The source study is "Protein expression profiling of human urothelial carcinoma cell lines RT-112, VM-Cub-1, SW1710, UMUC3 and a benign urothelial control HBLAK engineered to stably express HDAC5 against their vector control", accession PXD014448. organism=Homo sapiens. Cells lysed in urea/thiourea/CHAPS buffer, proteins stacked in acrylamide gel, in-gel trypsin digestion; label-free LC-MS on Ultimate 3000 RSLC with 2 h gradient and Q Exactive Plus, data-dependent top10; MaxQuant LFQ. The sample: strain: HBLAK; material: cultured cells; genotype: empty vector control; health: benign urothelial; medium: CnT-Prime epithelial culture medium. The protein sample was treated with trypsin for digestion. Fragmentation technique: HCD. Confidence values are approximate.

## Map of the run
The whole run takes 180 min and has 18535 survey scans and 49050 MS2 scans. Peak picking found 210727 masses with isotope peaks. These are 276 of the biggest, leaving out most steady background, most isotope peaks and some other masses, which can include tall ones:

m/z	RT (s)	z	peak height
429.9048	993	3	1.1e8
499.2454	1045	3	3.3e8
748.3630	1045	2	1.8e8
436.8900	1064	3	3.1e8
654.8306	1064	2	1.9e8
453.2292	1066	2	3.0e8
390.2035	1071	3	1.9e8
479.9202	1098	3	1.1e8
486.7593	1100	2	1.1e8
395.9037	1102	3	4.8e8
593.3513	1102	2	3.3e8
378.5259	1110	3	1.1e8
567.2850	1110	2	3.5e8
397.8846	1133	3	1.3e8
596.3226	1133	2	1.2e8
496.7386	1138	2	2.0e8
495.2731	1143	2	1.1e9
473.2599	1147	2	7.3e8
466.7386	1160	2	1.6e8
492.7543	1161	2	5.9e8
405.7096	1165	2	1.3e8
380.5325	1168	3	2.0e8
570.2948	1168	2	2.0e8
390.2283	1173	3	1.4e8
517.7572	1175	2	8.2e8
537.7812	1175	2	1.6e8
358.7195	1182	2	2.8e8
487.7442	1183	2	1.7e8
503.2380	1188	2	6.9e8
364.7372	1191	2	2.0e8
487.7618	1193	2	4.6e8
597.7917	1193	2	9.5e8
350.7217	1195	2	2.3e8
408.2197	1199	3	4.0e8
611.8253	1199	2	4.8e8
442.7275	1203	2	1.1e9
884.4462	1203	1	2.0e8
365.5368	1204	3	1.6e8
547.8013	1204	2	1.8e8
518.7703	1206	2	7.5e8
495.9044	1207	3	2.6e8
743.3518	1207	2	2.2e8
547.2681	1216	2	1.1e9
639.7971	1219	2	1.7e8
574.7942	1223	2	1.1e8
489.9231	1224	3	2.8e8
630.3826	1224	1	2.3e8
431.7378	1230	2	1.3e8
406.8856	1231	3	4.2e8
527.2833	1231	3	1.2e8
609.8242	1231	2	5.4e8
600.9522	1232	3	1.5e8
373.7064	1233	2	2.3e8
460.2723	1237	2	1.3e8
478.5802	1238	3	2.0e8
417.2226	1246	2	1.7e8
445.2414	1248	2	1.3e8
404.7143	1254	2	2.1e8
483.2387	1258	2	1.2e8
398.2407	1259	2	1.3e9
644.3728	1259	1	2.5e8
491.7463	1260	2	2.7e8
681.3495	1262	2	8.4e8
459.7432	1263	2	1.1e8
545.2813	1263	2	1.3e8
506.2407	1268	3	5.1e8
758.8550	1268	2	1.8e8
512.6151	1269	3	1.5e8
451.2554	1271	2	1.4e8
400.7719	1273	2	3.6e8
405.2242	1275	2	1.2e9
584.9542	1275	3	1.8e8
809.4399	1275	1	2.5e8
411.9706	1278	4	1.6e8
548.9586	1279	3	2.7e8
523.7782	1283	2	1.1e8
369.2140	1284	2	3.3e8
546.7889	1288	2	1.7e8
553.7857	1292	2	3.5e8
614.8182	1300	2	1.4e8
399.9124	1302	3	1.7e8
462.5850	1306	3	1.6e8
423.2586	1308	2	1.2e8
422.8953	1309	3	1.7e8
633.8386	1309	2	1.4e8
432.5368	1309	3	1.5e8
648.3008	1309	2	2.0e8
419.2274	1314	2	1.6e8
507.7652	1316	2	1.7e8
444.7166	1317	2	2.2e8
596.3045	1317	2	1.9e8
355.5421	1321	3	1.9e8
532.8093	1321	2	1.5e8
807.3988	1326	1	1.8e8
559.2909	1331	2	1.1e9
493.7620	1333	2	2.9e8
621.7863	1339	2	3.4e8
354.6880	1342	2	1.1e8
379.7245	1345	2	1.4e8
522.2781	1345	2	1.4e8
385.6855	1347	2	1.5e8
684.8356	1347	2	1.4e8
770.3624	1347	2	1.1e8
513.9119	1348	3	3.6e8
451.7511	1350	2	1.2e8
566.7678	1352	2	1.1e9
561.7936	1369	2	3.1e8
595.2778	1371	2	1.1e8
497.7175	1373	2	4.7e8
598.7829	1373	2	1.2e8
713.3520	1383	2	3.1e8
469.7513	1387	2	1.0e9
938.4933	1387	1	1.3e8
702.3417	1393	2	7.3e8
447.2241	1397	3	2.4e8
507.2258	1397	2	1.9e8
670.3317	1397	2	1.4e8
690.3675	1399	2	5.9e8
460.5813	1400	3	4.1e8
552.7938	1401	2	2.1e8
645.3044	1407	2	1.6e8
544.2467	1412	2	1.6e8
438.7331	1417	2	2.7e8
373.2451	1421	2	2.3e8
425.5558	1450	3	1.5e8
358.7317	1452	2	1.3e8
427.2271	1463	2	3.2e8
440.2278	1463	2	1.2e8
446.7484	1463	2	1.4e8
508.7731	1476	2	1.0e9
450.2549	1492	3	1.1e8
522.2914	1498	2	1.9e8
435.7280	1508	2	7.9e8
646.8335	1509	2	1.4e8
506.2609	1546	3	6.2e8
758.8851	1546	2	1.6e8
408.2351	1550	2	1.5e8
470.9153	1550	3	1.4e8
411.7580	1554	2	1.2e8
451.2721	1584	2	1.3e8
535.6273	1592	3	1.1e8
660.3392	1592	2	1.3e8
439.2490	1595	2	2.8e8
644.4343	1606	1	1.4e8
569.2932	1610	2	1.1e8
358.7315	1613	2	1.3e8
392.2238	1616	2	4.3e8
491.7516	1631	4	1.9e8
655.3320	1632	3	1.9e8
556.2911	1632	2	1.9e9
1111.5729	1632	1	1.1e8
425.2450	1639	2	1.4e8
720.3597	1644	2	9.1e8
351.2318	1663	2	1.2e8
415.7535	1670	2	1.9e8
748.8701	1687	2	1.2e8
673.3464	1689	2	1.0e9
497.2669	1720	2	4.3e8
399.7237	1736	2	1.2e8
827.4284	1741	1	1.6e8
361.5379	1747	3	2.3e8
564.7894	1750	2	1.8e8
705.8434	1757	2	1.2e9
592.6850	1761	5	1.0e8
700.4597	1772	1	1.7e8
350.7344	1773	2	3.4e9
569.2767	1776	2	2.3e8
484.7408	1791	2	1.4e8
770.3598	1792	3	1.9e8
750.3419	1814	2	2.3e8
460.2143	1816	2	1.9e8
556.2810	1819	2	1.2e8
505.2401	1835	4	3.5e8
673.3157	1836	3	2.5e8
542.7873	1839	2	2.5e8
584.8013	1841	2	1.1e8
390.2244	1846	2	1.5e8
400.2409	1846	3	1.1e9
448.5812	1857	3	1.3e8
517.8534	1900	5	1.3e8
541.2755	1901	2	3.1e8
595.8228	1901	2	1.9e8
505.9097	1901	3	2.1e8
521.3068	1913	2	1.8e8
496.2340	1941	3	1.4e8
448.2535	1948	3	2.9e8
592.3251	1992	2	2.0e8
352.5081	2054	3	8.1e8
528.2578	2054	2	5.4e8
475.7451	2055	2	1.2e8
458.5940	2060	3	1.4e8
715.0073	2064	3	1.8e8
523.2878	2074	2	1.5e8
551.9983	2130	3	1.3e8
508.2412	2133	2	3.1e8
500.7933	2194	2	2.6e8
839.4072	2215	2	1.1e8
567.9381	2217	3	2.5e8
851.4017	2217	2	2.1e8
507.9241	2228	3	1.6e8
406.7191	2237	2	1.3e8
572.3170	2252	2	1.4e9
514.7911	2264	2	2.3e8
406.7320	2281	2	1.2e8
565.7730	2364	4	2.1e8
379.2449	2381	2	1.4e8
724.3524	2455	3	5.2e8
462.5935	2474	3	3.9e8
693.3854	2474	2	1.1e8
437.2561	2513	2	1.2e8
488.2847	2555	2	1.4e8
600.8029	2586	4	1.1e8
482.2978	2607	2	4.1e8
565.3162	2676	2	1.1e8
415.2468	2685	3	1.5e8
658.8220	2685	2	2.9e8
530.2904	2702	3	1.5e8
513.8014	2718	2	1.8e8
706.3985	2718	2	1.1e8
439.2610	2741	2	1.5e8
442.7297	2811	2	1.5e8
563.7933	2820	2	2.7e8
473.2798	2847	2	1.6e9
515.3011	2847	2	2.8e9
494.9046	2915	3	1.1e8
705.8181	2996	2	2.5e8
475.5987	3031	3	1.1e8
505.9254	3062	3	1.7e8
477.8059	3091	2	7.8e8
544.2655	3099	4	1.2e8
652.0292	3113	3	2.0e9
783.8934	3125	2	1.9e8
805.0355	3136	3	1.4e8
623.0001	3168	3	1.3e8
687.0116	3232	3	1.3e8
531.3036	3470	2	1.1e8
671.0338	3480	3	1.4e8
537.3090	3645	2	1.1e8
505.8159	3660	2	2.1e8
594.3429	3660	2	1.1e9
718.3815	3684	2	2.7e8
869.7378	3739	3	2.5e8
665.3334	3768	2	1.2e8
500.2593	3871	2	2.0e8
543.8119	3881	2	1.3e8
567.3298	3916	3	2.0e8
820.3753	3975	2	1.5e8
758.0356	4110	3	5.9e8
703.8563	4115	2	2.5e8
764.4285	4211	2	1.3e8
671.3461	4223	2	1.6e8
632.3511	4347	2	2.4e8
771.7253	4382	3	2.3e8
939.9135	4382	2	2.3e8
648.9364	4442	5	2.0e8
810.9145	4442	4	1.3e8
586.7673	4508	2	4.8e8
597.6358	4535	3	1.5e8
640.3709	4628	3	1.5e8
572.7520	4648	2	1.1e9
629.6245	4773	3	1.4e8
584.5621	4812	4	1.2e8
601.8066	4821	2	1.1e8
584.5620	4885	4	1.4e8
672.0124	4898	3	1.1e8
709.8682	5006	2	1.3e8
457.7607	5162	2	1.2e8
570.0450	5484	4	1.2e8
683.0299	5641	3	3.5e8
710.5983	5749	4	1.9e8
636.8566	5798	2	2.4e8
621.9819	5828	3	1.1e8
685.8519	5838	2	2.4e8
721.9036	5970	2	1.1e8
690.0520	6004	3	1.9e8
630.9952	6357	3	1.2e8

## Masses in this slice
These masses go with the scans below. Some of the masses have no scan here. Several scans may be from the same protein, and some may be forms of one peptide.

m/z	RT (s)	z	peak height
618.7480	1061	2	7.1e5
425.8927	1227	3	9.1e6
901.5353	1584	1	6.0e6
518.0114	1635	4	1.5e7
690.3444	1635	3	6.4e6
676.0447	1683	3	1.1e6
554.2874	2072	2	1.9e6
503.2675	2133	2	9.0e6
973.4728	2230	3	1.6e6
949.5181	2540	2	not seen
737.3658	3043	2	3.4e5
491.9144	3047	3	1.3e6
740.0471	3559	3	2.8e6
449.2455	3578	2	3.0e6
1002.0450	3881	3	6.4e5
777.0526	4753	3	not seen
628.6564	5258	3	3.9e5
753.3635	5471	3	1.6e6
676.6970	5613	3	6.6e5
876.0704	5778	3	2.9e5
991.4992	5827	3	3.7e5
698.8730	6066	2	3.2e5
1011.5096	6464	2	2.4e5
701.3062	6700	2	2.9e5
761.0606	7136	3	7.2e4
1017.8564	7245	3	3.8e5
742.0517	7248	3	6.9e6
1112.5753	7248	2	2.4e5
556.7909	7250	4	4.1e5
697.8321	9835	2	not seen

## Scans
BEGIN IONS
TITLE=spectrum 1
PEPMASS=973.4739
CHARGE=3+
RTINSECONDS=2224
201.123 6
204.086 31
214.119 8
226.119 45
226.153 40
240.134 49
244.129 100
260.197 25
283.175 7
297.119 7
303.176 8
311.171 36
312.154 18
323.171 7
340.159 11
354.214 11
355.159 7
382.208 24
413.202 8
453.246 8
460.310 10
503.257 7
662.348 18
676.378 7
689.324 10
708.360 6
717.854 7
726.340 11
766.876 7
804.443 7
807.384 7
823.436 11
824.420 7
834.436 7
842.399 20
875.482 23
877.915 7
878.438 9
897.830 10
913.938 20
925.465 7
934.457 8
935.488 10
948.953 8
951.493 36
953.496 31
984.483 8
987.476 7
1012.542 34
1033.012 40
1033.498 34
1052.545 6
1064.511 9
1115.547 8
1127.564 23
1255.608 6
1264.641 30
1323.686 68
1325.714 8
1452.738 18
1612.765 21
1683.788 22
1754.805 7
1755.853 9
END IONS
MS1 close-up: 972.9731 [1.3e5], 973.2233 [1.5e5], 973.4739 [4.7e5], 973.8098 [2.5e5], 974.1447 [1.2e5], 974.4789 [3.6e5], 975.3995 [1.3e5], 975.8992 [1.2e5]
Top candidate: KPSVEGQQPAAAAAC[Carbamidomethyl]EPVDHAQSESILK (90%)
Protein: Inverted formin-2 (INF2, Q27J81)
Marked peaks:
  260.20 y2
  460.31 y4
  676.38 y6
  804.44 y7
  875.48 y8
  1012.54 y9
  1127.56 y10
  1323.69 y12
  662.35 y12^2
  1452.74 y13
  1612.77 y14
  1683.79 y15
  842.40 y15^2
  1754.81 y16
  877.92 y16^2
  948.95 y18^2
  984.48 y19^2
  1033.01 y20^2
  226.15 b2
  951.49 b9
  717.85 y13-H2O^2
  708.36 b7-H2O
  934.46 b9-NH3
  503.26 b10-NH3^2
  201.12 int SI
  214.12 int AAA
  226.12 int QP
  240.13 int PAA
  311.17 int PAAA
  312.15 int PVD
  382.21 int PAAAA
  413.20 int PSVE
  453.25 int PAAAAA

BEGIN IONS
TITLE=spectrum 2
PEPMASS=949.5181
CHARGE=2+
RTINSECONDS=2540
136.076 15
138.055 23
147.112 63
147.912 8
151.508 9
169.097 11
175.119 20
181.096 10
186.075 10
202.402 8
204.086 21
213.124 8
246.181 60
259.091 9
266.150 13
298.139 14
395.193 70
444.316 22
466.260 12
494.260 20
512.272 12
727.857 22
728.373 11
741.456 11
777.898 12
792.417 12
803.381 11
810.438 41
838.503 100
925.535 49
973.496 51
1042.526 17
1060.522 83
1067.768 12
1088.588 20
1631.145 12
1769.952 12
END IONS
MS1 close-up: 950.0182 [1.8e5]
Top candidate: KLEEGGPVYSPPAEVVVK (90%)
Protein: Mitochondrial proton/calcium exchanger protein (LETM1, O95202)
Marked peaks:
  147.11 y1
  246.18 y2
  444.32 y4
  741.46 y7
  838.50 y8
  925.54 y9
  1088.59 y10
  1769.95 y17
  810.44 b8
  973.50 b9
  1060.52 b10
  727.86 b14^2
  792.42 b8-H2O
  1042.53 b10-H2O
  169.10 int PA
  259.09 int EE
  266.15 int PPA
  298.14 int PAE
  395.19 int PPAE
  494.26 int PPAEV
  136.08 immonium Y

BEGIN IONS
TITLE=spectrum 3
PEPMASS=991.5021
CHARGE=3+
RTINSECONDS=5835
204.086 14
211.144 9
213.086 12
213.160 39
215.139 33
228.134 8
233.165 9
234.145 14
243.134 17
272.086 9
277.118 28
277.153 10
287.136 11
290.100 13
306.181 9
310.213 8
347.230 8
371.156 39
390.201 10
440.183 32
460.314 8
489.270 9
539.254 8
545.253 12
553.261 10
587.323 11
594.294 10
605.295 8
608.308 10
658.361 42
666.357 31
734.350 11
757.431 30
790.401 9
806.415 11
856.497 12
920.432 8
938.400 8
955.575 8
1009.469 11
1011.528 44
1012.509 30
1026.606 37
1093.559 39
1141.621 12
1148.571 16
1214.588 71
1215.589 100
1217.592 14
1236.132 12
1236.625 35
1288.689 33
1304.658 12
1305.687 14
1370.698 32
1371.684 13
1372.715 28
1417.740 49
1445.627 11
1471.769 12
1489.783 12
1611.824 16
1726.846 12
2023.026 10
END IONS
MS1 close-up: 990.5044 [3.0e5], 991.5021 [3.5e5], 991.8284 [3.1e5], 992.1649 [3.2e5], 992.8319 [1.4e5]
Top candidate: VSDSISAQYPVVDH[Carbamidomethyl]EFDAVVVGAGGAGLR (40%) or something unlisted (60%)
Protein: Succinate dehydrogenase [ubiquinone] flavoprotein subunit, mitochondrial (SDHA, P31040), if the peptide is right
Marked peaks:
  658.36 y8
  757.43 y9
  856.50 y10
  955.58 y11
  1026.61 y12
  1141.62 y13
  1288.69 y14
  1417.74 y15
  1611.82 y16
  806.42 y16^2
  1726.85 y17
  1011.53 y20^2
  1236.13 y24^2
  1009.47 b18^2
  1148.57 y22-NH3^2
  371.16 b4-H2O
  228.13 int VGA
  272.09 int SDS-H2O
  287.14 int SAQ
  290.10 int SDS
  734.35 int PVVDH[Carbamidomethyl]E
  1236.63 y24^2 13C

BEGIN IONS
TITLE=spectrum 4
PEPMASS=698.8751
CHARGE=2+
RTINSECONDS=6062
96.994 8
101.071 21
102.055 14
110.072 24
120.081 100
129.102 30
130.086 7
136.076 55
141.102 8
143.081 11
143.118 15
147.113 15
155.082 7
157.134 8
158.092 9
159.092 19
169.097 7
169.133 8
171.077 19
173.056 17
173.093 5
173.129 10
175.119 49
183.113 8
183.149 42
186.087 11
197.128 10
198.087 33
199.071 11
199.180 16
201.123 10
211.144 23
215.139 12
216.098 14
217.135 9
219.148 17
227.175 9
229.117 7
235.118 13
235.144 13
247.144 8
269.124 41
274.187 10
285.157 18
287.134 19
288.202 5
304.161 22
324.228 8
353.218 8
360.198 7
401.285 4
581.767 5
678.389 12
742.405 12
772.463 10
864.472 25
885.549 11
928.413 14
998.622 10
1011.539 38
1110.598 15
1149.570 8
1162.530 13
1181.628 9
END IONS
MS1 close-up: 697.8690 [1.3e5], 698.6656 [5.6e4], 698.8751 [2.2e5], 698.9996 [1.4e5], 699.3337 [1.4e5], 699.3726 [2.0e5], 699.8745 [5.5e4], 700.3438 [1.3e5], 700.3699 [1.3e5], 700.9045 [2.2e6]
Top candidate: [Carbamidomethyl]-GTAVFWYNLLR (65%) or something unlisted (35%)
Protein: Prolyl 4-hydroxylase subunit alpha-2 (P4HA2, O15460), if the peptide is right
Marked peaks:
  175.12 y1
  288.20 y2
  401.29 y3
  678.39 y5
  864.47 y6
  1011.54 y7
  1110.60 y8
  1181.63 y9
  216.10 b2
  287.13 b3
  158.09 y1-NH3
  198.09 b2-H2O
  269.12 b3-H2O
  155.08 int TA-H2O
  173.09 int TA
  199.18 int LL-CO
  219.15 int VF-CO
  227.18 int LL
  247.14 int VF
  120.08 immonium F
  136.08 immonium Y
  159.09 immonium W

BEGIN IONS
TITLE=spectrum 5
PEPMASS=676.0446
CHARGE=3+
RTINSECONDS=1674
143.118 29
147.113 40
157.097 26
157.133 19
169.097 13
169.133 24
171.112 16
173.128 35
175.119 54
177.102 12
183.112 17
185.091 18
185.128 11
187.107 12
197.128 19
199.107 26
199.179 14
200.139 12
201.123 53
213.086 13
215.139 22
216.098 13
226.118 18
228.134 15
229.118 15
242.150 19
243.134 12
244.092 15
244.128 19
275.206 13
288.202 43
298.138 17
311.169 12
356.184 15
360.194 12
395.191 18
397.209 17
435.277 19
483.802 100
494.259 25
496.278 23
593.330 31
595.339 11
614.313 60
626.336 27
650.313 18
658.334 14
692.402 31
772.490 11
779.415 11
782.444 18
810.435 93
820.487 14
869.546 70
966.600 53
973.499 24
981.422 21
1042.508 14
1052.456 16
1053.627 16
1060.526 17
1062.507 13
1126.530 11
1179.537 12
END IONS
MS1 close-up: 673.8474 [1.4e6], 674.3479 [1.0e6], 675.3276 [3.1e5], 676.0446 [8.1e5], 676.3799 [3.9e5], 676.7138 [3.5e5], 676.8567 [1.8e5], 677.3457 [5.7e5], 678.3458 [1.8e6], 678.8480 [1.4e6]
Compared with scan 2, the neutral mass is about 128.09 Da heavier. Recurring here: that scan's b8, b9, b10 and y1. Moved by the same mass: that scan's y7 to 869.55 (y8 here), y8 to 966.60 (y9 here), y9 to 1053.63 (y10 here).
Top candidate: KLEEGGPVYSPPAEVVVKK (99%)
Protein: Mitochondrial proton/calcium exchanger protein (LETM1, O95202)
Marked peaks:
  147.11 y1
  275.21 y2
  772.49 y7
  869.55 y8
  435.28 y8^2
  966.60 y9
  483.80 y9^2
  1053.63 y10
  614.31 b6
  356.18 b7^2
  810.44 b8
  973.50 b9
  1060.53 b10
  397.21 b8-NH3^2
  1042.51 b10-H2O
  782.44 a8
  244.09 int EGG
  298.14 int PAE
  311.17 int GGPV
  360.19 int PVY
  395.19 int PPAE
  494.26 int PPAEV
  496.28 int PAEVV
  593.33 int PPAEVV

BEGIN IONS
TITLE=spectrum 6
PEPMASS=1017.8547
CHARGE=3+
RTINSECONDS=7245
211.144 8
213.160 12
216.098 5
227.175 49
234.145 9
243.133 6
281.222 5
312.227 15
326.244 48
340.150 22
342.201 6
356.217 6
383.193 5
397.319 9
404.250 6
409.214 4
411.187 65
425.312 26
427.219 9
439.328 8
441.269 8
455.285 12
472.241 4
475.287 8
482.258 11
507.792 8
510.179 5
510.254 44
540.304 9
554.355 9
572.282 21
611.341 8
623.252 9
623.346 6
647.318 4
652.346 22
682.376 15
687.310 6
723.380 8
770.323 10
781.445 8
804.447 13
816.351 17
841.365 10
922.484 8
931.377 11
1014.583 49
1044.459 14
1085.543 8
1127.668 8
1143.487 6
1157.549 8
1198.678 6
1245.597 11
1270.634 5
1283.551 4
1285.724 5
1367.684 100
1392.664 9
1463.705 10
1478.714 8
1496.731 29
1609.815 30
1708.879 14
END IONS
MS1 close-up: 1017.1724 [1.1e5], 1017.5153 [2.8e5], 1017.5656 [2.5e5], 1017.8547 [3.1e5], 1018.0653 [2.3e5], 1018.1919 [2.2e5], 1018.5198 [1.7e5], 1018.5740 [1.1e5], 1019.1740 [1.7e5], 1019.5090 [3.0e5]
Top candidate: EVEAVIPDHC[Carbamidomethyl]IFASN[Ammonia-loss]TSALPISEIAAVSK (35%) or something unlisted (65%)
Protein: Trifunctional enzyme subunit alpha, mitochondrial (HADHA, P40939), if the peptide is right
Marked peaks:
  234.15 y2
  404.25 y4
  475.29 y5
  804.45 y8
  1014.58 y10
  507.79 y10^2
  1127.67 y11
  340.15 b3-H2O
  411.19 b4-H2O
  510.25 b5-H2O
  623.35 b6-H2O
  1245.60 b11-H2O
  1392.66 b12-H2O
  1463.71 b13-H2O
  427.22 int PISE
  510.18 int PDHC[Carbamidomethyl]
  540.30 int PISEI
  611.34 int PISEIA

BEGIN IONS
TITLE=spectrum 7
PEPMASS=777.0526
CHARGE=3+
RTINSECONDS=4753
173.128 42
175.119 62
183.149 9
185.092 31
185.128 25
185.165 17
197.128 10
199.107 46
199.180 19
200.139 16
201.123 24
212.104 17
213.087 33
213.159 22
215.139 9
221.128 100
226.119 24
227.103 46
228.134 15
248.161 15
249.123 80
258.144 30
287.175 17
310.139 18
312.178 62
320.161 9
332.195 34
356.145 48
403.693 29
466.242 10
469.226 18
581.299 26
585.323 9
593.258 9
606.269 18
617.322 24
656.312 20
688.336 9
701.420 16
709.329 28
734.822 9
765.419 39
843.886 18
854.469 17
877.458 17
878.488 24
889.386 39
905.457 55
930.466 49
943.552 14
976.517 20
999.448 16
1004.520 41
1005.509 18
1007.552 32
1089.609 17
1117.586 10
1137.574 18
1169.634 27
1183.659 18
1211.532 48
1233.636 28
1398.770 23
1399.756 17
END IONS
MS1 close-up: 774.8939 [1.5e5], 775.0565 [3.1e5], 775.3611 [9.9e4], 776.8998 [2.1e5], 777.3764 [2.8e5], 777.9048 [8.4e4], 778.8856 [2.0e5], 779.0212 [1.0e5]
Top candidate: FRFEEPVVLPDLDDQTDHR picked at isotope +1 (99%)
Protein: Neurogenic locus notch homolog protein 1 (NOTCH1, P46531)
Marked peaks:
  175.12 y1
  312.18 y2
  656.31 y5
  999.45 y8
  1211.53 y10
  606.27 y10^2
  709.33 b5
  403.69 b6^2
  905.46 b7
  1004.52 b8
  877.46 a7
  356.15 int EEP

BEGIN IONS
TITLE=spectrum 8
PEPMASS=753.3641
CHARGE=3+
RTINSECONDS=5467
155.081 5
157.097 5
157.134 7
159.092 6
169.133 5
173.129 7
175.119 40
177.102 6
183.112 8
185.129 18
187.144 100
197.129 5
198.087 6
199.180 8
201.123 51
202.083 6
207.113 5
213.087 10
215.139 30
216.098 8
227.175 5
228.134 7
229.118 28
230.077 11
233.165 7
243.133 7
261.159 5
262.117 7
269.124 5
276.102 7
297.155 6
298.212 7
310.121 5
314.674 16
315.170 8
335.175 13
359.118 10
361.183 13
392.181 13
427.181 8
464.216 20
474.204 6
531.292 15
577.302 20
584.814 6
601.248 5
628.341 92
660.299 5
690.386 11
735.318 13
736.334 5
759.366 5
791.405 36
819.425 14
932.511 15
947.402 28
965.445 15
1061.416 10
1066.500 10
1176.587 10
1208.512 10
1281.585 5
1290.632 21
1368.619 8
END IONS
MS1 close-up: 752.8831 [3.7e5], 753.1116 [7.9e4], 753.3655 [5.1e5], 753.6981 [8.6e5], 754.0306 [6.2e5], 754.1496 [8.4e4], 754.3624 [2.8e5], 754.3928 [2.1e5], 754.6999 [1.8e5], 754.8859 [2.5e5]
Top candidate: DLYANTVLSGGSTM[Carbamidomethyl]YPGIADR (40%) or something unlisted (60%)
Protein: Beta-actin-like protein 2 (ACTBL2, Q562R1), if the peptide is right
Marked peaks:
  175.12 y1
  361.18 y3
  531.29 y5
  628.34 y6
  314.67 y6^2
  791.41 y7
  1281.59 y12
  1368.62 y13
  229.12 b2
  392.18 b3
  660.30 b6-H2O
  759.37 b7-H2O
  201.12 a2
  202.08 int SGG

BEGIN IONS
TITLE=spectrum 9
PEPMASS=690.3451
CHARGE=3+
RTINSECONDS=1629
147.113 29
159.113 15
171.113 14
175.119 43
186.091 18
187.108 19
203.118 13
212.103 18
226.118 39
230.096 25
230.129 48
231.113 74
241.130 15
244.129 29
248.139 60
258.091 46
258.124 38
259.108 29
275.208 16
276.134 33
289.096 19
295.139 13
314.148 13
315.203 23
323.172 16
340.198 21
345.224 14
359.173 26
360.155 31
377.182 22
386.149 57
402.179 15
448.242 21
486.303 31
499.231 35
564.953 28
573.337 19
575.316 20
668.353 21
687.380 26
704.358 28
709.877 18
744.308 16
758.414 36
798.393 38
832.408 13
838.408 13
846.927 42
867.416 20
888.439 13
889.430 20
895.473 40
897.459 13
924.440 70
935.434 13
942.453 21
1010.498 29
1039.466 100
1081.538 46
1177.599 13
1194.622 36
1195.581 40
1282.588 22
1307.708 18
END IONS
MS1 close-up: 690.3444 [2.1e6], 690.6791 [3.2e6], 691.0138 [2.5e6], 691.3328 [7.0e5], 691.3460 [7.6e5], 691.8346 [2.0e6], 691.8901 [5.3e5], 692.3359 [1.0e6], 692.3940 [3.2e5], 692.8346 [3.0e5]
Top candidate: QFTPC[Carbamidomethyl]QLLADHANSPNKK (99%)
Protein: Trifunctional enzyme subunit alpha, mitochondrial (HADHA, P40939)
Marked peaks:
  147.11 y1
  275.21 y2
  486.30 y4
  573.34 y5
  687.38 y6
  758.41 y7
  895.47 y8
  448.24 y8^2
  1010.50 y9
  1081.54 y10
  1194.62 y11
  1307.71 y12
  798.39 y14^2
  846.93 y15^2
  564.95 y15^3
  897.46 y16^2
  276.13 b2
  377.18 b3
  1177.60 y11-NH3
  709.88 y13-NH3^2
  838.41 y15-NH3^2
  888.44 y16-H2O^2
  258.12 b2-H2O
  259.11 b2-NH3
  359.17 b3-H2O
  360.16 b3-NH3
  744.31 b6-H2O
  248.14 a2
  212.10 int PN
  230.10 int PC[Carbamidomethyl]-CO
  258.09 int PC[Carbamidomethyl]
  289.10 int C[Carbamidomethyl]Q
  340.20 int PNK
  386.15 int PC[Carbamidomethyl]Q
  402.18 int C[Carbamidomethyl]QL
  499.23 int PC[Carbamidomethyl]QL
Another precursor seems to contribute: VSGVDGYETEGIR, 2+, precursor 691.33. Ions: y1 175.12, b2 187.11, b3 244.13, y3 345.22, y5 575.32, y6 704.36, y7 867.42, y8 924.44, y9 1039.47, y12 1282.59

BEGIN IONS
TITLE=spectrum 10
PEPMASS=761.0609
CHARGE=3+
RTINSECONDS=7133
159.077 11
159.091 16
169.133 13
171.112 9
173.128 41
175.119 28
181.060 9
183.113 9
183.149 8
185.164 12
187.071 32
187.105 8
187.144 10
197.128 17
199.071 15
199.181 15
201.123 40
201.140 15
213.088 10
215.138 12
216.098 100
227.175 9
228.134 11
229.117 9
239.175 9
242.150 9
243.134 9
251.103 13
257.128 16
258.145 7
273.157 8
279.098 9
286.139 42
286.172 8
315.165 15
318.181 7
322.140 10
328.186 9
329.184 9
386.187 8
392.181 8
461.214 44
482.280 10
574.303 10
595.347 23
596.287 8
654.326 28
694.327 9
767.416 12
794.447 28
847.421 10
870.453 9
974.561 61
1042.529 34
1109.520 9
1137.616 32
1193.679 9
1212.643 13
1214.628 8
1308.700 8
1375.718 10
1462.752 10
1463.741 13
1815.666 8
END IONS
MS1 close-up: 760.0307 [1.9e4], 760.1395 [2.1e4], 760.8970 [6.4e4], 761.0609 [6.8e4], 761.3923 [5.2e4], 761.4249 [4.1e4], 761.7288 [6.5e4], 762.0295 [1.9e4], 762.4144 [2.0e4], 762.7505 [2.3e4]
Top candidate: SQVLDYLSYAVFQLGDLH[Carbamidomethyl]R (70%) or something unlisted (30%)
Protein: Prolyl 4-hydroxylase subunit alpha-2 (P4HA2, O15460), if the peptide is right
Marked peaks:
  175.12 y1
  482.28 y3
  654.33 y5
  767.42 y6
  1042.53 y8
  1212.64 y10
  1375.72 y11
  1462.75 y12
  216.10 b2
  315.17 b3
  199.07 b2-NH3
  286.14 int LGD
  318.18 int AVF
  322.14 int SYA
  328.19 int VLD
  392.18 int LDY

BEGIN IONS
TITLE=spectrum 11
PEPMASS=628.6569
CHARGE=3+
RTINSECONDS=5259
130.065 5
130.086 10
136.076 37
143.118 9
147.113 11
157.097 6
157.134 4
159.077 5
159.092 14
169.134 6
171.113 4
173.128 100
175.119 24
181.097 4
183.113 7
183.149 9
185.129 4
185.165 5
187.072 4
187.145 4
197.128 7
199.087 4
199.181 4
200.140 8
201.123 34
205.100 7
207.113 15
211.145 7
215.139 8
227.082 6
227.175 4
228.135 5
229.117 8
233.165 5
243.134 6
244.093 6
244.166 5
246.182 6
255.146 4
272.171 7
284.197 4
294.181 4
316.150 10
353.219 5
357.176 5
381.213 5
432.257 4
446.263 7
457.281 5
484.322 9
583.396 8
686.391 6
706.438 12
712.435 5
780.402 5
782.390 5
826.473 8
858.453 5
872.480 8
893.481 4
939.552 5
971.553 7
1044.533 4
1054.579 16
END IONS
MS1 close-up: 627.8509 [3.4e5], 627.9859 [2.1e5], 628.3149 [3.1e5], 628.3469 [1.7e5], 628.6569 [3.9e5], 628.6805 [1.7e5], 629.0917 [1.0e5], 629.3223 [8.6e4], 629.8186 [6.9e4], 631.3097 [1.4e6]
Top candidate: no peptide assigned

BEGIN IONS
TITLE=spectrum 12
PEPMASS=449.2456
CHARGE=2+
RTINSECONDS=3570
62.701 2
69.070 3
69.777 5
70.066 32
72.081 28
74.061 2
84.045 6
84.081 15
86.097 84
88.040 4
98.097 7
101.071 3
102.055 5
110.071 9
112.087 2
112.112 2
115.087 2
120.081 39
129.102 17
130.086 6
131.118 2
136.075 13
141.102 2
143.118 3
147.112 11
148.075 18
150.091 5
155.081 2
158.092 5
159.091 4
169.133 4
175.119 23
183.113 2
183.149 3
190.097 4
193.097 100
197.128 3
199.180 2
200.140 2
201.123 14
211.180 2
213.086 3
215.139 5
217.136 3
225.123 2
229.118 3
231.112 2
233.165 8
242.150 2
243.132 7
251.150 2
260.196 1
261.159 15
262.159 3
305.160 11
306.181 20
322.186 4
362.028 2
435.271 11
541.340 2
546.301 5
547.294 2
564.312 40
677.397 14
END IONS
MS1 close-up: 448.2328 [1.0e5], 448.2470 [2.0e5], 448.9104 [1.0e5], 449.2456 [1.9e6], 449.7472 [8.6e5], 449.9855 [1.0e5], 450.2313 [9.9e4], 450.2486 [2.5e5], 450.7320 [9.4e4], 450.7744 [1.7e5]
Top candidate: SLFDLFR (90%)
Protein: HCLS1-associated protein X-1 (HAX1, O00165)
Marked peaks:
  175.12 y1
  322.19 y2
  435.27 y3
  201.12 b2
  158.09 y1-NH3
  305.16 y2-NH3
  183.11 b2-H2O
  86.10 immonium L/I
  88.04 immonium D
  112.09 immonium R-NH3
  120.08 immonium F

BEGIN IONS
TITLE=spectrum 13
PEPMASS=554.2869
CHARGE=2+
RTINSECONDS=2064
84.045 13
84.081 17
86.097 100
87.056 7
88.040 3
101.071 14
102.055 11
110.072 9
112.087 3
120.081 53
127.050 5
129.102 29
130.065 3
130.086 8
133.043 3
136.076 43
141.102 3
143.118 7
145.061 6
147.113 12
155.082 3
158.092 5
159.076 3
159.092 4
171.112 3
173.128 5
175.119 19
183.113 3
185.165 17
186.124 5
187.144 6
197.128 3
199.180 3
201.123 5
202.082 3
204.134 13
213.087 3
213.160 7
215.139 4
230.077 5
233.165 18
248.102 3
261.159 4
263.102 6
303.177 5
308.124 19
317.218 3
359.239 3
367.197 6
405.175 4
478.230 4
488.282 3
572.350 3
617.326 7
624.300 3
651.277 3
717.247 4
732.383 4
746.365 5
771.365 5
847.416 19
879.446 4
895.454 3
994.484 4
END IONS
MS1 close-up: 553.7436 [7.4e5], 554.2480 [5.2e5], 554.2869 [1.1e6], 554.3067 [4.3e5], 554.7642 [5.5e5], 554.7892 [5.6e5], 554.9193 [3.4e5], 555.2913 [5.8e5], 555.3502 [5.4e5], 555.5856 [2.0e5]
Top candidate: LFTEEELAR (99%)
Protein: Neudesin (NENF, Q9UMX5)
Marked peaks:
  175.12 y1
  359.24 y3
  488.28 y4
  617.33 y5
  746.37 y6
  847.42 y7
  994.48 y8
  261.16 b2
  158.09 y1-NH3
  233.17 a2
  84.05 immonium E-H2O
  86.10 immonium L/I
  102.06 immonium E
  112.09 immonium R-NH3
  120.08 immonium F

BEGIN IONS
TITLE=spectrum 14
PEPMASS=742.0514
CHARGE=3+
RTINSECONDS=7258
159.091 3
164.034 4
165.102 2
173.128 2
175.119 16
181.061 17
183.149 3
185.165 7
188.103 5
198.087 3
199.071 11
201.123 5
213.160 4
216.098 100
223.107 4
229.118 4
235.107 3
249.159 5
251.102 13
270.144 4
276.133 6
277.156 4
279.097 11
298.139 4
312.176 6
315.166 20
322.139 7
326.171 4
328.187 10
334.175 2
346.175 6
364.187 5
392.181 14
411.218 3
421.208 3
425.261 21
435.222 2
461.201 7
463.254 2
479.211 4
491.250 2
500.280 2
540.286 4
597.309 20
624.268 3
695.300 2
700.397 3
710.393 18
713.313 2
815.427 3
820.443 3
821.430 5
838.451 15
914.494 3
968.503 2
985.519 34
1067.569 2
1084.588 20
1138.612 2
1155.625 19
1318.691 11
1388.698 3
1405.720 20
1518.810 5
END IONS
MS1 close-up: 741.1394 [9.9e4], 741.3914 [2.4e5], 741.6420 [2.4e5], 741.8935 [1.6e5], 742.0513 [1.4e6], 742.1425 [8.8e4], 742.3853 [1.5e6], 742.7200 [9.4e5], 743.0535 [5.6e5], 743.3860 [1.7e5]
Top candidate: SQVLDYLSYAVFQLGDLHR (99%)
Protein: Prolyl 4-hydroxylase subunit alpha-2 (P4HA2, O15460)
Marked peaks:
  175.12 y1
  312.18 y2
  425.26 y3
  540.29 y4
  597.31 y5
  710.39 y6
  838.45 y7
  985.52 y8
  1084.59 y9
  1155.63 y10
  1318.69 y11
  1405.72 y12
  1518.81 y13
  216.10 b2
  315.17 b3
  820.44 y7-H2O
  821.43 y7-NH3
  1067.57 y9-NH3
  1388.70 y12-NH3
  198.09 b2-H2O
  199.07 b2-NH3
  298.14 b3-NH3
  411.22 b4-NH3
  188.10 a2
  173.13 int LS-CO
  185.17 int VL-CO
  201.12 int LS
  213.16 int VL
  223.11 int SY-CO
  229.12 int LD
  235.11 int YA
  249.16 int YL-CO
  251.10 int SY
  276.13 int FQ
  277.16 int YL
  279.10 int DY
  322.14 int SYA
  328.19 int VLD
  334.18 int YAV
  346.18 int YLS-H2O
  364.19 int YLS
  392.18 int LDY
  421.21 int SYAV
  435.22 int LSYA
  479.21 int DYLS
  491.25 int VLDY

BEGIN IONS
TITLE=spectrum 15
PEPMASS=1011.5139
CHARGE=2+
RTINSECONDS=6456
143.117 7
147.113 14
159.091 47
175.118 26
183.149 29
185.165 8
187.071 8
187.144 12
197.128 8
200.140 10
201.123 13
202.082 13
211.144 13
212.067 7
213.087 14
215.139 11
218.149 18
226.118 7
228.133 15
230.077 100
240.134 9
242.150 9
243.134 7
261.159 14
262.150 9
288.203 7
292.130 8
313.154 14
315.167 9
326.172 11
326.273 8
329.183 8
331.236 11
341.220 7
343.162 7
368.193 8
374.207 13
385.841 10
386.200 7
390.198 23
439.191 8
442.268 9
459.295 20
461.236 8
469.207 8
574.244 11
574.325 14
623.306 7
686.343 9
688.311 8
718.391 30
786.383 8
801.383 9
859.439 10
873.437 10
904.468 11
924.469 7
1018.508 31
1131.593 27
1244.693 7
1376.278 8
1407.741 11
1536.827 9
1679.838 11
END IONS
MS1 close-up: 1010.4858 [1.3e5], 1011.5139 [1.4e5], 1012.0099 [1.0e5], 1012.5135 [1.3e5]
Top candidate: DNIGSQYLLNWC[Carbamidomethyl]VQIAK (99%)
Protein: Epidermal growth factor receptor (EGFR, P00533)
Marked peaks:
  147.11 y1
  218.15 y2
  331.24 y3
  459.30 y4
  718.39 y6
  904.47 y7
  1018.51 y8
  1131.59 y9
  1244.69 y10
  1407.74 y11
  1679.84 y14
  230.08 b2
  343.16 b3
  200.14 y2-H2O
  201.12 y2-NH3
  442.27 y4-NH3
  212.07 b2-H2O
  469.21 b5-H2O
  202.08 a2
  315.17 a3
  228.13 int NI
  242.15 int QI
  292.13 int QY
  341.22 int LLN
  386.20 int IGSQ
  574.24 int LNWC[Carbamidomethyl]
  159.09 immonium W

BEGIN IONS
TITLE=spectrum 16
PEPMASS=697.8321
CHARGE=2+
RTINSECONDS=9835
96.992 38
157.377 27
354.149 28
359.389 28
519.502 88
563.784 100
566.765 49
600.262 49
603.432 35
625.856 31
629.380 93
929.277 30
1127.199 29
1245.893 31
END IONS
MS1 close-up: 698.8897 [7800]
Top candidate: not identified

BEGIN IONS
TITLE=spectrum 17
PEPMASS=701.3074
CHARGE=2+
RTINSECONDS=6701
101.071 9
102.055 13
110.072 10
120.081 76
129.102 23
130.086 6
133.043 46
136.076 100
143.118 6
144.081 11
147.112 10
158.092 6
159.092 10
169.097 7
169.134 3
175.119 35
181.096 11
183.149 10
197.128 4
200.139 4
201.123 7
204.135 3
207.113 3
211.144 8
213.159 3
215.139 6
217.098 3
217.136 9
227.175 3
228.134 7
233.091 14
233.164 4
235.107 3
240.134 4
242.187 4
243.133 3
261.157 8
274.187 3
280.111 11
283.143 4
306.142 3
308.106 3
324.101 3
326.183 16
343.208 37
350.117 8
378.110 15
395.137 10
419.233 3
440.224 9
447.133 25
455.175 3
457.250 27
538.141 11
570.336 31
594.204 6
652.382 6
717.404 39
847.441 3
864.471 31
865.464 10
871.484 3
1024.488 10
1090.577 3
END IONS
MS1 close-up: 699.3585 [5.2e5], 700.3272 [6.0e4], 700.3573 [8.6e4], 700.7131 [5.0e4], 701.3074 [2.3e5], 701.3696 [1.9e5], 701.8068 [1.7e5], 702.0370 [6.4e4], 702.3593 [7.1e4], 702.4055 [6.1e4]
Top candidate: C[Pyro-carbamidomethyl]AYC[Carbamidomethyl]FFLNPAR (70%) or something unlisted (30%)
Protein: Endoplasmic reticulum junction formation protein lunapark (LNPK, Q9C0E8), if the peptide is right
Marked peaks:
  175.12 y1
  343.21 y3
  457.25 y4
  570.34 y5
  717.40 y6
  864.47 y7
  378.11 b3
  538.14 b4
  158.09 y1-NH3
  326.18 y3-NH3
  440.22 y4-NH3
  847.44 y7-NH3
  350.12 a3
  169.10 int PA
  200.14 int LN-CO
  207.11 int AY-CO
  228.13 int LN
  233.16 int FL-CO
  235.11 int AY
  261.16 int FL
  280.11 int C[Carbamidomethyl]F-CO
  308.11 int C[Carbamidomethyl]F
  324.10 int YC[Carbamidomethyl]
  395.14 int AYC[Carbamidomethyl]
  455.18 int C[Carbamidomethyl]FF
  120.08 immonium F
  133.04 immonium C(cam)
  136.08 immonium Y

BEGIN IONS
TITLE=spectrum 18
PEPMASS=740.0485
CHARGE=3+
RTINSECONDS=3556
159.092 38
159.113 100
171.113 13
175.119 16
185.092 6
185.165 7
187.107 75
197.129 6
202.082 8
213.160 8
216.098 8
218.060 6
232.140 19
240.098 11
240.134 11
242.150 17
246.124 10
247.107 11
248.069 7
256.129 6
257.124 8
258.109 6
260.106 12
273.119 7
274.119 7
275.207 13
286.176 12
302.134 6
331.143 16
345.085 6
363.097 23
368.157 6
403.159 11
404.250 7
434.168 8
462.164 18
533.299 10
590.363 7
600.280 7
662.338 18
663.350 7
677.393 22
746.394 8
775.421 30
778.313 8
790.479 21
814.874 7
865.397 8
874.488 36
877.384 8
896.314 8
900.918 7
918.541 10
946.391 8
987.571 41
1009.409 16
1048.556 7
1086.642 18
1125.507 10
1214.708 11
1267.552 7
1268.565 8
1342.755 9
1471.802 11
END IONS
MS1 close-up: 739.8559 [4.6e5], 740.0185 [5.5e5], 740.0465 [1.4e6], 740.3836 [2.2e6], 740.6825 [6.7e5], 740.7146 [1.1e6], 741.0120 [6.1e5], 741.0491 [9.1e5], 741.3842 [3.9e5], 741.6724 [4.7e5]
Top candidate: SVVC[Carbamidomethyl]SDVEQQVIVIEEEKK (99%)
Protein: Probable ATP-dependent RNA helicase DDX46 (DDX46, Q7L014)
Marked peaks:
  275.21 y2
  404.25 y3
  533.30 y4
  662.34 y5
  775.42 y6
  874.49 y7
  987.57 y8
  1086.64 y9
  1214.71 y10
  1342.76 y11
  1471.80 y12
  187.11 b2
  286.18 b3
  159.11 a2
  185.17 int VI-CO
  213.16 int VI
  240.10 int EQ-H2O
  248.07 int C[Carbamidomethyl]S
  257.12 int QQ
  258.11 int EQ
  260.11 int VC[Carbamidomethyl]
  302.13 int SDV
  345.09 int C[Carbamidomethyl]SD-H2O
  363.10 int C[Carbamidomethyl]SD
  462.16 int VC[Carbamidomethyl]SD

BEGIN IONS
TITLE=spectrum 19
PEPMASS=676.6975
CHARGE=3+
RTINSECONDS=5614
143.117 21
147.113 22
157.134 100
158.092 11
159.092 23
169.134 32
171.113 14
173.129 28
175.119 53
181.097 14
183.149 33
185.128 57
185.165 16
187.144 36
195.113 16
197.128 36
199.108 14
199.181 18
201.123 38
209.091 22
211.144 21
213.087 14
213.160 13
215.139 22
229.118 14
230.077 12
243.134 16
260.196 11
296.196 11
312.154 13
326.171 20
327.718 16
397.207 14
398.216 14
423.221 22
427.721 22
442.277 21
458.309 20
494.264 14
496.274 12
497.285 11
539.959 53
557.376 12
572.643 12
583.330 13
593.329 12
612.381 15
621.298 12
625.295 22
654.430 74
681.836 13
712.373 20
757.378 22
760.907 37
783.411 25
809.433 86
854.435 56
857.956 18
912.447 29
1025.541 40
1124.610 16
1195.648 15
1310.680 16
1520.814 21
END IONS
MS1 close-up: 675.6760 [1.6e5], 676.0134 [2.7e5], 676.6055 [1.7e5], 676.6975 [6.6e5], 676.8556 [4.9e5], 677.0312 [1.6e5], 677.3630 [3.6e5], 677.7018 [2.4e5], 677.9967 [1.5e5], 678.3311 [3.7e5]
Top candidate: AIEPPPLDAVIEAEH[Carbamidomethyl]TLR (70%) or something unlisted (30%)
Protein: ATP-dependent RNA helicase A (DHX9, Q08211), if the peptide is right
Marked peaks:
  175.12 y1
  583.33 y4
  712.37 y5
  783.41 y6
  912.45 y7
  1025.54 y8
  1124.61 y9
  1195.65 y10
  1310.68 y11
  1520.81 y13
  760.91 y13^2
  809.43 y14^2
  857.96 y15^2
  185.13 b2
  158.09 y1-NH3
  157.13 a2
  326.17 int PLD
  397.21 int PLDA
  423.22 int PPLD
  494.26 int PPLDA
  496.27 int PLDAV
  593.33 int PPLDAV

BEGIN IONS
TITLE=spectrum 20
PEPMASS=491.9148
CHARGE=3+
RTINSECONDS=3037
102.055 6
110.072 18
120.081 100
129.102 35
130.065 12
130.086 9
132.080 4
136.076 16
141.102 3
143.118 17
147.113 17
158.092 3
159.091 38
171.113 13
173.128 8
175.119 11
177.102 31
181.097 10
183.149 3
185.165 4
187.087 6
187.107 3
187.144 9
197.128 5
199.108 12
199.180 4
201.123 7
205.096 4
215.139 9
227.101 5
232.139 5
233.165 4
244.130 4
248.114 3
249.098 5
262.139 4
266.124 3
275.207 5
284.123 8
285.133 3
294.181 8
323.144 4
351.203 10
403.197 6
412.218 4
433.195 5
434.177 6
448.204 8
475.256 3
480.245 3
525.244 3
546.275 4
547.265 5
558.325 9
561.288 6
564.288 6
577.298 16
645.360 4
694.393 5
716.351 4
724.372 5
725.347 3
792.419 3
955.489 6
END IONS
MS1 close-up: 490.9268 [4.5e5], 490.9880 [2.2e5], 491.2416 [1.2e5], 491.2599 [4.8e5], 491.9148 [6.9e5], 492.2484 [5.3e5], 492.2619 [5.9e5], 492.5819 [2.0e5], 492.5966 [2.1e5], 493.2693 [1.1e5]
Top candidate: QHGQLWFPEGFK (99%)
Protein: Neurogenic locus notch homolog protein 1 (NOTCH1, P46531)
Marked peaks:
  147.11 y1
  294.18 y2
  351.20 y3
  480.25 y4
  577.30 y5
  724.37 y6
  266.12 b2
  323.14 b3
  564.29 b5
  129.10 y1-H2O
  130.09 y1-NH3
  248.11 b2-H2O
  249.10 b2-NH3
  433.20 b4-H2O
  434.18 b4-NH3
  546.28 b5-H2O
  547.27 b5-NH3
  177.10 int GF-CO
  199.11 int PE-CO
  205.10 int GF
  227.10 int PE
  284.12 int PEG
  102.06 immonium E
  110.07 immonium H
  120.08 immonium F
  159.09 immonium W

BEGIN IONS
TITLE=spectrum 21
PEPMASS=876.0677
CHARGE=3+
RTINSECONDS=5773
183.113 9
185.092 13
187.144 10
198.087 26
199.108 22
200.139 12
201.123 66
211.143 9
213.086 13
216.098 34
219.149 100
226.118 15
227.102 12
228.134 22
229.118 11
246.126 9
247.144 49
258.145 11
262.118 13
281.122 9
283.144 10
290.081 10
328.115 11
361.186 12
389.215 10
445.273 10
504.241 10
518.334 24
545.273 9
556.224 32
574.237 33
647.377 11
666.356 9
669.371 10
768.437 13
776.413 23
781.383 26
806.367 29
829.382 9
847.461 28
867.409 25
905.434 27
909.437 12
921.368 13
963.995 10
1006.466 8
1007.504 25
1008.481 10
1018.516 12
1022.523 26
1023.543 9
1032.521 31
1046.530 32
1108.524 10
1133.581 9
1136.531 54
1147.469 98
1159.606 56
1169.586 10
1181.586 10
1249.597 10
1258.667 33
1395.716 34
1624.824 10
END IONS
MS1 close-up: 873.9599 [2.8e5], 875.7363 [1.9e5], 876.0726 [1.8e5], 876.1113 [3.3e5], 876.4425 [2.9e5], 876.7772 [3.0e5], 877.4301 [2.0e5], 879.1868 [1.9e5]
Top candidate: DIPPPLIEEAC[Carbamidomethyl]ELPEC[Carbamidomethyl]QEDAGNK picked at isotope +2 (60%) or something unlisted (40%)
Protein: Neurogenic locus notch homolog protein 1 (NOTCH1, P46531), if the peptide is right
Marked peaks:
  389.22 y4
  504.24 y5
  921.37 y8
  1147.47 y10
  574.24 y10^2
  229.12 b2
  201.12 a2

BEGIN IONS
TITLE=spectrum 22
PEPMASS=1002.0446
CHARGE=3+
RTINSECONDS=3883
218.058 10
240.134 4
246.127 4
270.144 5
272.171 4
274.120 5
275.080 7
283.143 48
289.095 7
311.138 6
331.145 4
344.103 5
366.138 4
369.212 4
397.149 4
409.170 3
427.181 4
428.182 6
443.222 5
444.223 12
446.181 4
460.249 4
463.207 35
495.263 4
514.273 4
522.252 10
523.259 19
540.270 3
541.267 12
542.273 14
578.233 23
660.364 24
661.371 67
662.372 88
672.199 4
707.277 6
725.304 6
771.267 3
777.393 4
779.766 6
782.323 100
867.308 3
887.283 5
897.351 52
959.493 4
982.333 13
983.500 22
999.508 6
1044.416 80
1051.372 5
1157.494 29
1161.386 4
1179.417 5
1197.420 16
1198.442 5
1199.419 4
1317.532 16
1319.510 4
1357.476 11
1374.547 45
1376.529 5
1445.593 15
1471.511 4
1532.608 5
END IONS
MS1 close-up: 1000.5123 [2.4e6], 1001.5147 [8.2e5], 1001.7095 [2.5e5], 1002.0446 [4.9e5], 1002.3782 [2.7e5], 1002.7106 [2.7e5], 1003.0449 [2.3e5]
Top candidate: YFSDGHC[Carbamidomethyl]DSQC[Carbamidomethyl]NSAGC[Carbamidomethyl]LFDGFDC[Carbamidomethyl]QR picked at isotope +1 (99%)
Protein: Neurogenic locus notch homolog protein 1 (NOTCH1, P46531)
Marked peaks:
  463.21 y3
  578.23 y4
  725.30 y5
  782.32 y6
  897.35 y7
  1044.42 y8
  1157.49 y9
  1317.53 y10
  1374.55 y11
  1445.59 y12
  1532.61 y13
  311.14 b2
  707.28 b6
  867.31 b7
  982.33 b8
  1197.42 b10
  1471.51 b12
  779.77 b13^2
  446.18 y3-NH3
  1179.42 b10-H2O
  283.14 a2
  218.06 int GC[Carbamidomethyl]
  246.13 int C[Carbamidomethyl]L-CO
  274.12 int C[Carbamidomethyl]L
  275.08 int C[Carbamidomethyl]N
  289.10 int QC[Carbamidomethyl]
  331.15 int GC[Carbamidomethyl]L

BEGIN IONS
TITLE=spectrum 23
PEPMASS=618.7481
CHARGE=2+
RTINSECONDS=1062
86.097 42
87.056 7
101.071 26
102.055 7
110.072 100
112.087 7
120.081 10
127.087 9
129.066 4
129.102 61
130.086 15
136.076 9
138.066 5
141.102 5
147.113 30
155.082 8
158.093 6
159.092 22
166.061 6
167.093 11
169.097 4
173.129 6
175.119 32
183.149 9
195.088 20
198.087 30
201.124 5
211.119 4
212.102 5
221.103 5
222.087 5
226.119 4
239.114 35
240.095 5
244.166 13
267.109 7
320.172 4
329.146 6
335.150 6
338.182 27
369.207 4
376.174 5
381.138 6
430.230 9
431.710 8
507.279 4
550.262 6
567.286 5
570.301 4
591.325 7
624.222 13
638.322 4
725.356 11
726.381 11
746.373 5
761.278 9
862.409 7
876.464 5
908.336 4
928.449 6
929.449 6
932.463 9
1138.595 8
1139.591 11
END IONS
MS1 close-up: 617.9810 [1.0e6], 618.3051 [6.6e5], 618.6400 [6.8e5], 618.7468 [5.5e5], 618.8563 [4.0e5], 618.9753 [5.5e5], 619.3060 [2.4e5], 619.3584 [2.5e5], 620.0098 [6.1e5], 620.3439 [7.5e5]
Top candidate: VNDFHC[Carbamidomethyl]EC[Carbamidomethyl]R (99%)
Protein: Neurogenic locus notch homolog protein 1 (NOTCH1, P46531)
Marked peaks:
  175.12 y1
  335.15 y2
  624.22 y4
  761.28 y5
  381.14 y5^2
  908.34 y6
  329.15 b3
  158.09 y1-NH3
  87.06 immonium N
  102.06 immonium E
  110.07 immonium H
  112.09 immonium R-NH3
  120.08 immonium F

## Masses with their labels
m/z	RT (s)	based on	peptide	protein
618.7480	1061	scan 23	VNDFHC[Carbamidomethyl]EC[Carbamidomethyl]R	NOTCH1
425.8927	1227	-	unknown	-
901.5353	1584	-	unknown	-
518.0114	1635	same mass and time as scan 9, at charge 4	QFTPC[Carbamidomethyl]QLLADHANSPNKK	HADHA
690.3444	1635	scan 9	QFTPC[Carbamidomethyl]QLLADHANSPNKK	HADHA
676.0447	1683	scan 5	KLEEGGPVYSPPAEVVVKK	LETM1
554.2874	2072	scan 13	LFTEEELAR	NENF
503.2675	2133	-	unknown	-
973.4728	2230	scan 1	KPSVEGQQPAAAAAC[Carbamidomethyl]EPVDHAQSESILK	INF2
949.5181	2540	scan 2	KLEEGGPVYSPPAEVVVK	LETM1
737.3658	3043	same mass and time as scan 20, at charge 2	QHGQLWFPEGFK	NOTCH1
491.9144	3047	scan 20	QHGQLWFPEGFK	NOTCH1
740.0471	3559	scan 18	SVVC[Carbamidomethyl]SDVEQQVIVIEEEKK	DDX46
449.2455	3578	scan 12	SLFDLFR	HAX1
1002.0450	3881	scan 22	YFSDGHC[Carbamidomethyl]DSQC[Carbamidomethyl]NSAGC[Carbamidomethyl]LFDGFDC[Carbamidomethyl]QR picked at isotope +1	NOTCH1
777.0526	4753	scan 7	FRFEEPVVLPDLDDQTDHR picked at isotope +1	NOTCH1
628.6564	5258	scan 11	unknown	-
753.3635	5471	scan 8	DLYANTVLSGGSTM[Carbamidomethyl]YPGIADR (only a guess)	ACTBL2, if the peptide is right
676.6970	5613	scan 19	AIEPPPLDAVIEAEH[Carbamidomethyl]TLR (uncertain)	DHX9, if the peptide is right
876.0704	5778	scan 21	DIPPPLIEEAC[Carbamidomethyl]ELPEC[Carbamidomethyl]QEDAGNK picked at isotope +2 (uncertain)	NOTCH1, if the peptide is right
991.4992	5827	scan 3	VSDSISAQYPVVDH[Carbamidomethyl]EFDAVVVGAGGAGLR (only a guess)	SDHA, if the peptide is right
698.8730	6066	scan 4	[Carbamidomethyl]-GTAVFWYNLLR (uncertain)	P4HA2, if the peptide is right
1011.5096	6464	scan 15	DNIGSQYLLNWC[Carbamidomethyl]VQIAK	EGFR
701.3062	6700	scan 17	C[Pyro-carbamidomethyl]AYC[Carbamidomethyl]FFLNPAR (uncertain)	LNPK, if the peptide is right
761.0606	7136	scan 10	SQVLDYLSYAVFQLGDLH[Carbamidomethyl]R (uncertain)	P4HA2, if the peptide is right
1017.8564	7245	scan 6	EVEAVIPDHC[Carbamidomethyl]IFASN[Ammonia-loss]TSALPISEIAAVSK (only a guess)	HADHA, if the peptide is right
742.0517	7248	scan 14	SQVLDYLSYAVFQLGDLHR	P4HA2
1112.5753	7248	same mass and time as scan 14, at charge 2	SQVLDYLSYAVFQLGDLHR	P4HA2
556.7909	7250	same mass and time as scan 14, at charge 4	SQVLDYLSYAVFQLGDLHR	P4HA2
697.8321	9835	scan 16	unknown	-

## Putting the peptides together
- Scans 2 and 5: 2 peptides of Mitochondrial proton/calcium exchanger protein (LETM1, O95202). These scans cover residues 133-151 of its 739 residues.
- Scans 7, 20, 22 and 23: 4 peptides of Neurogenic locus notch homolog protein 1 (NOTCH1, P46531). These scans cover residues 1288-1296, 1499-1523, 1763-1774 and 1823-1841 of its 2555 residues. Scan 21 may belong here too.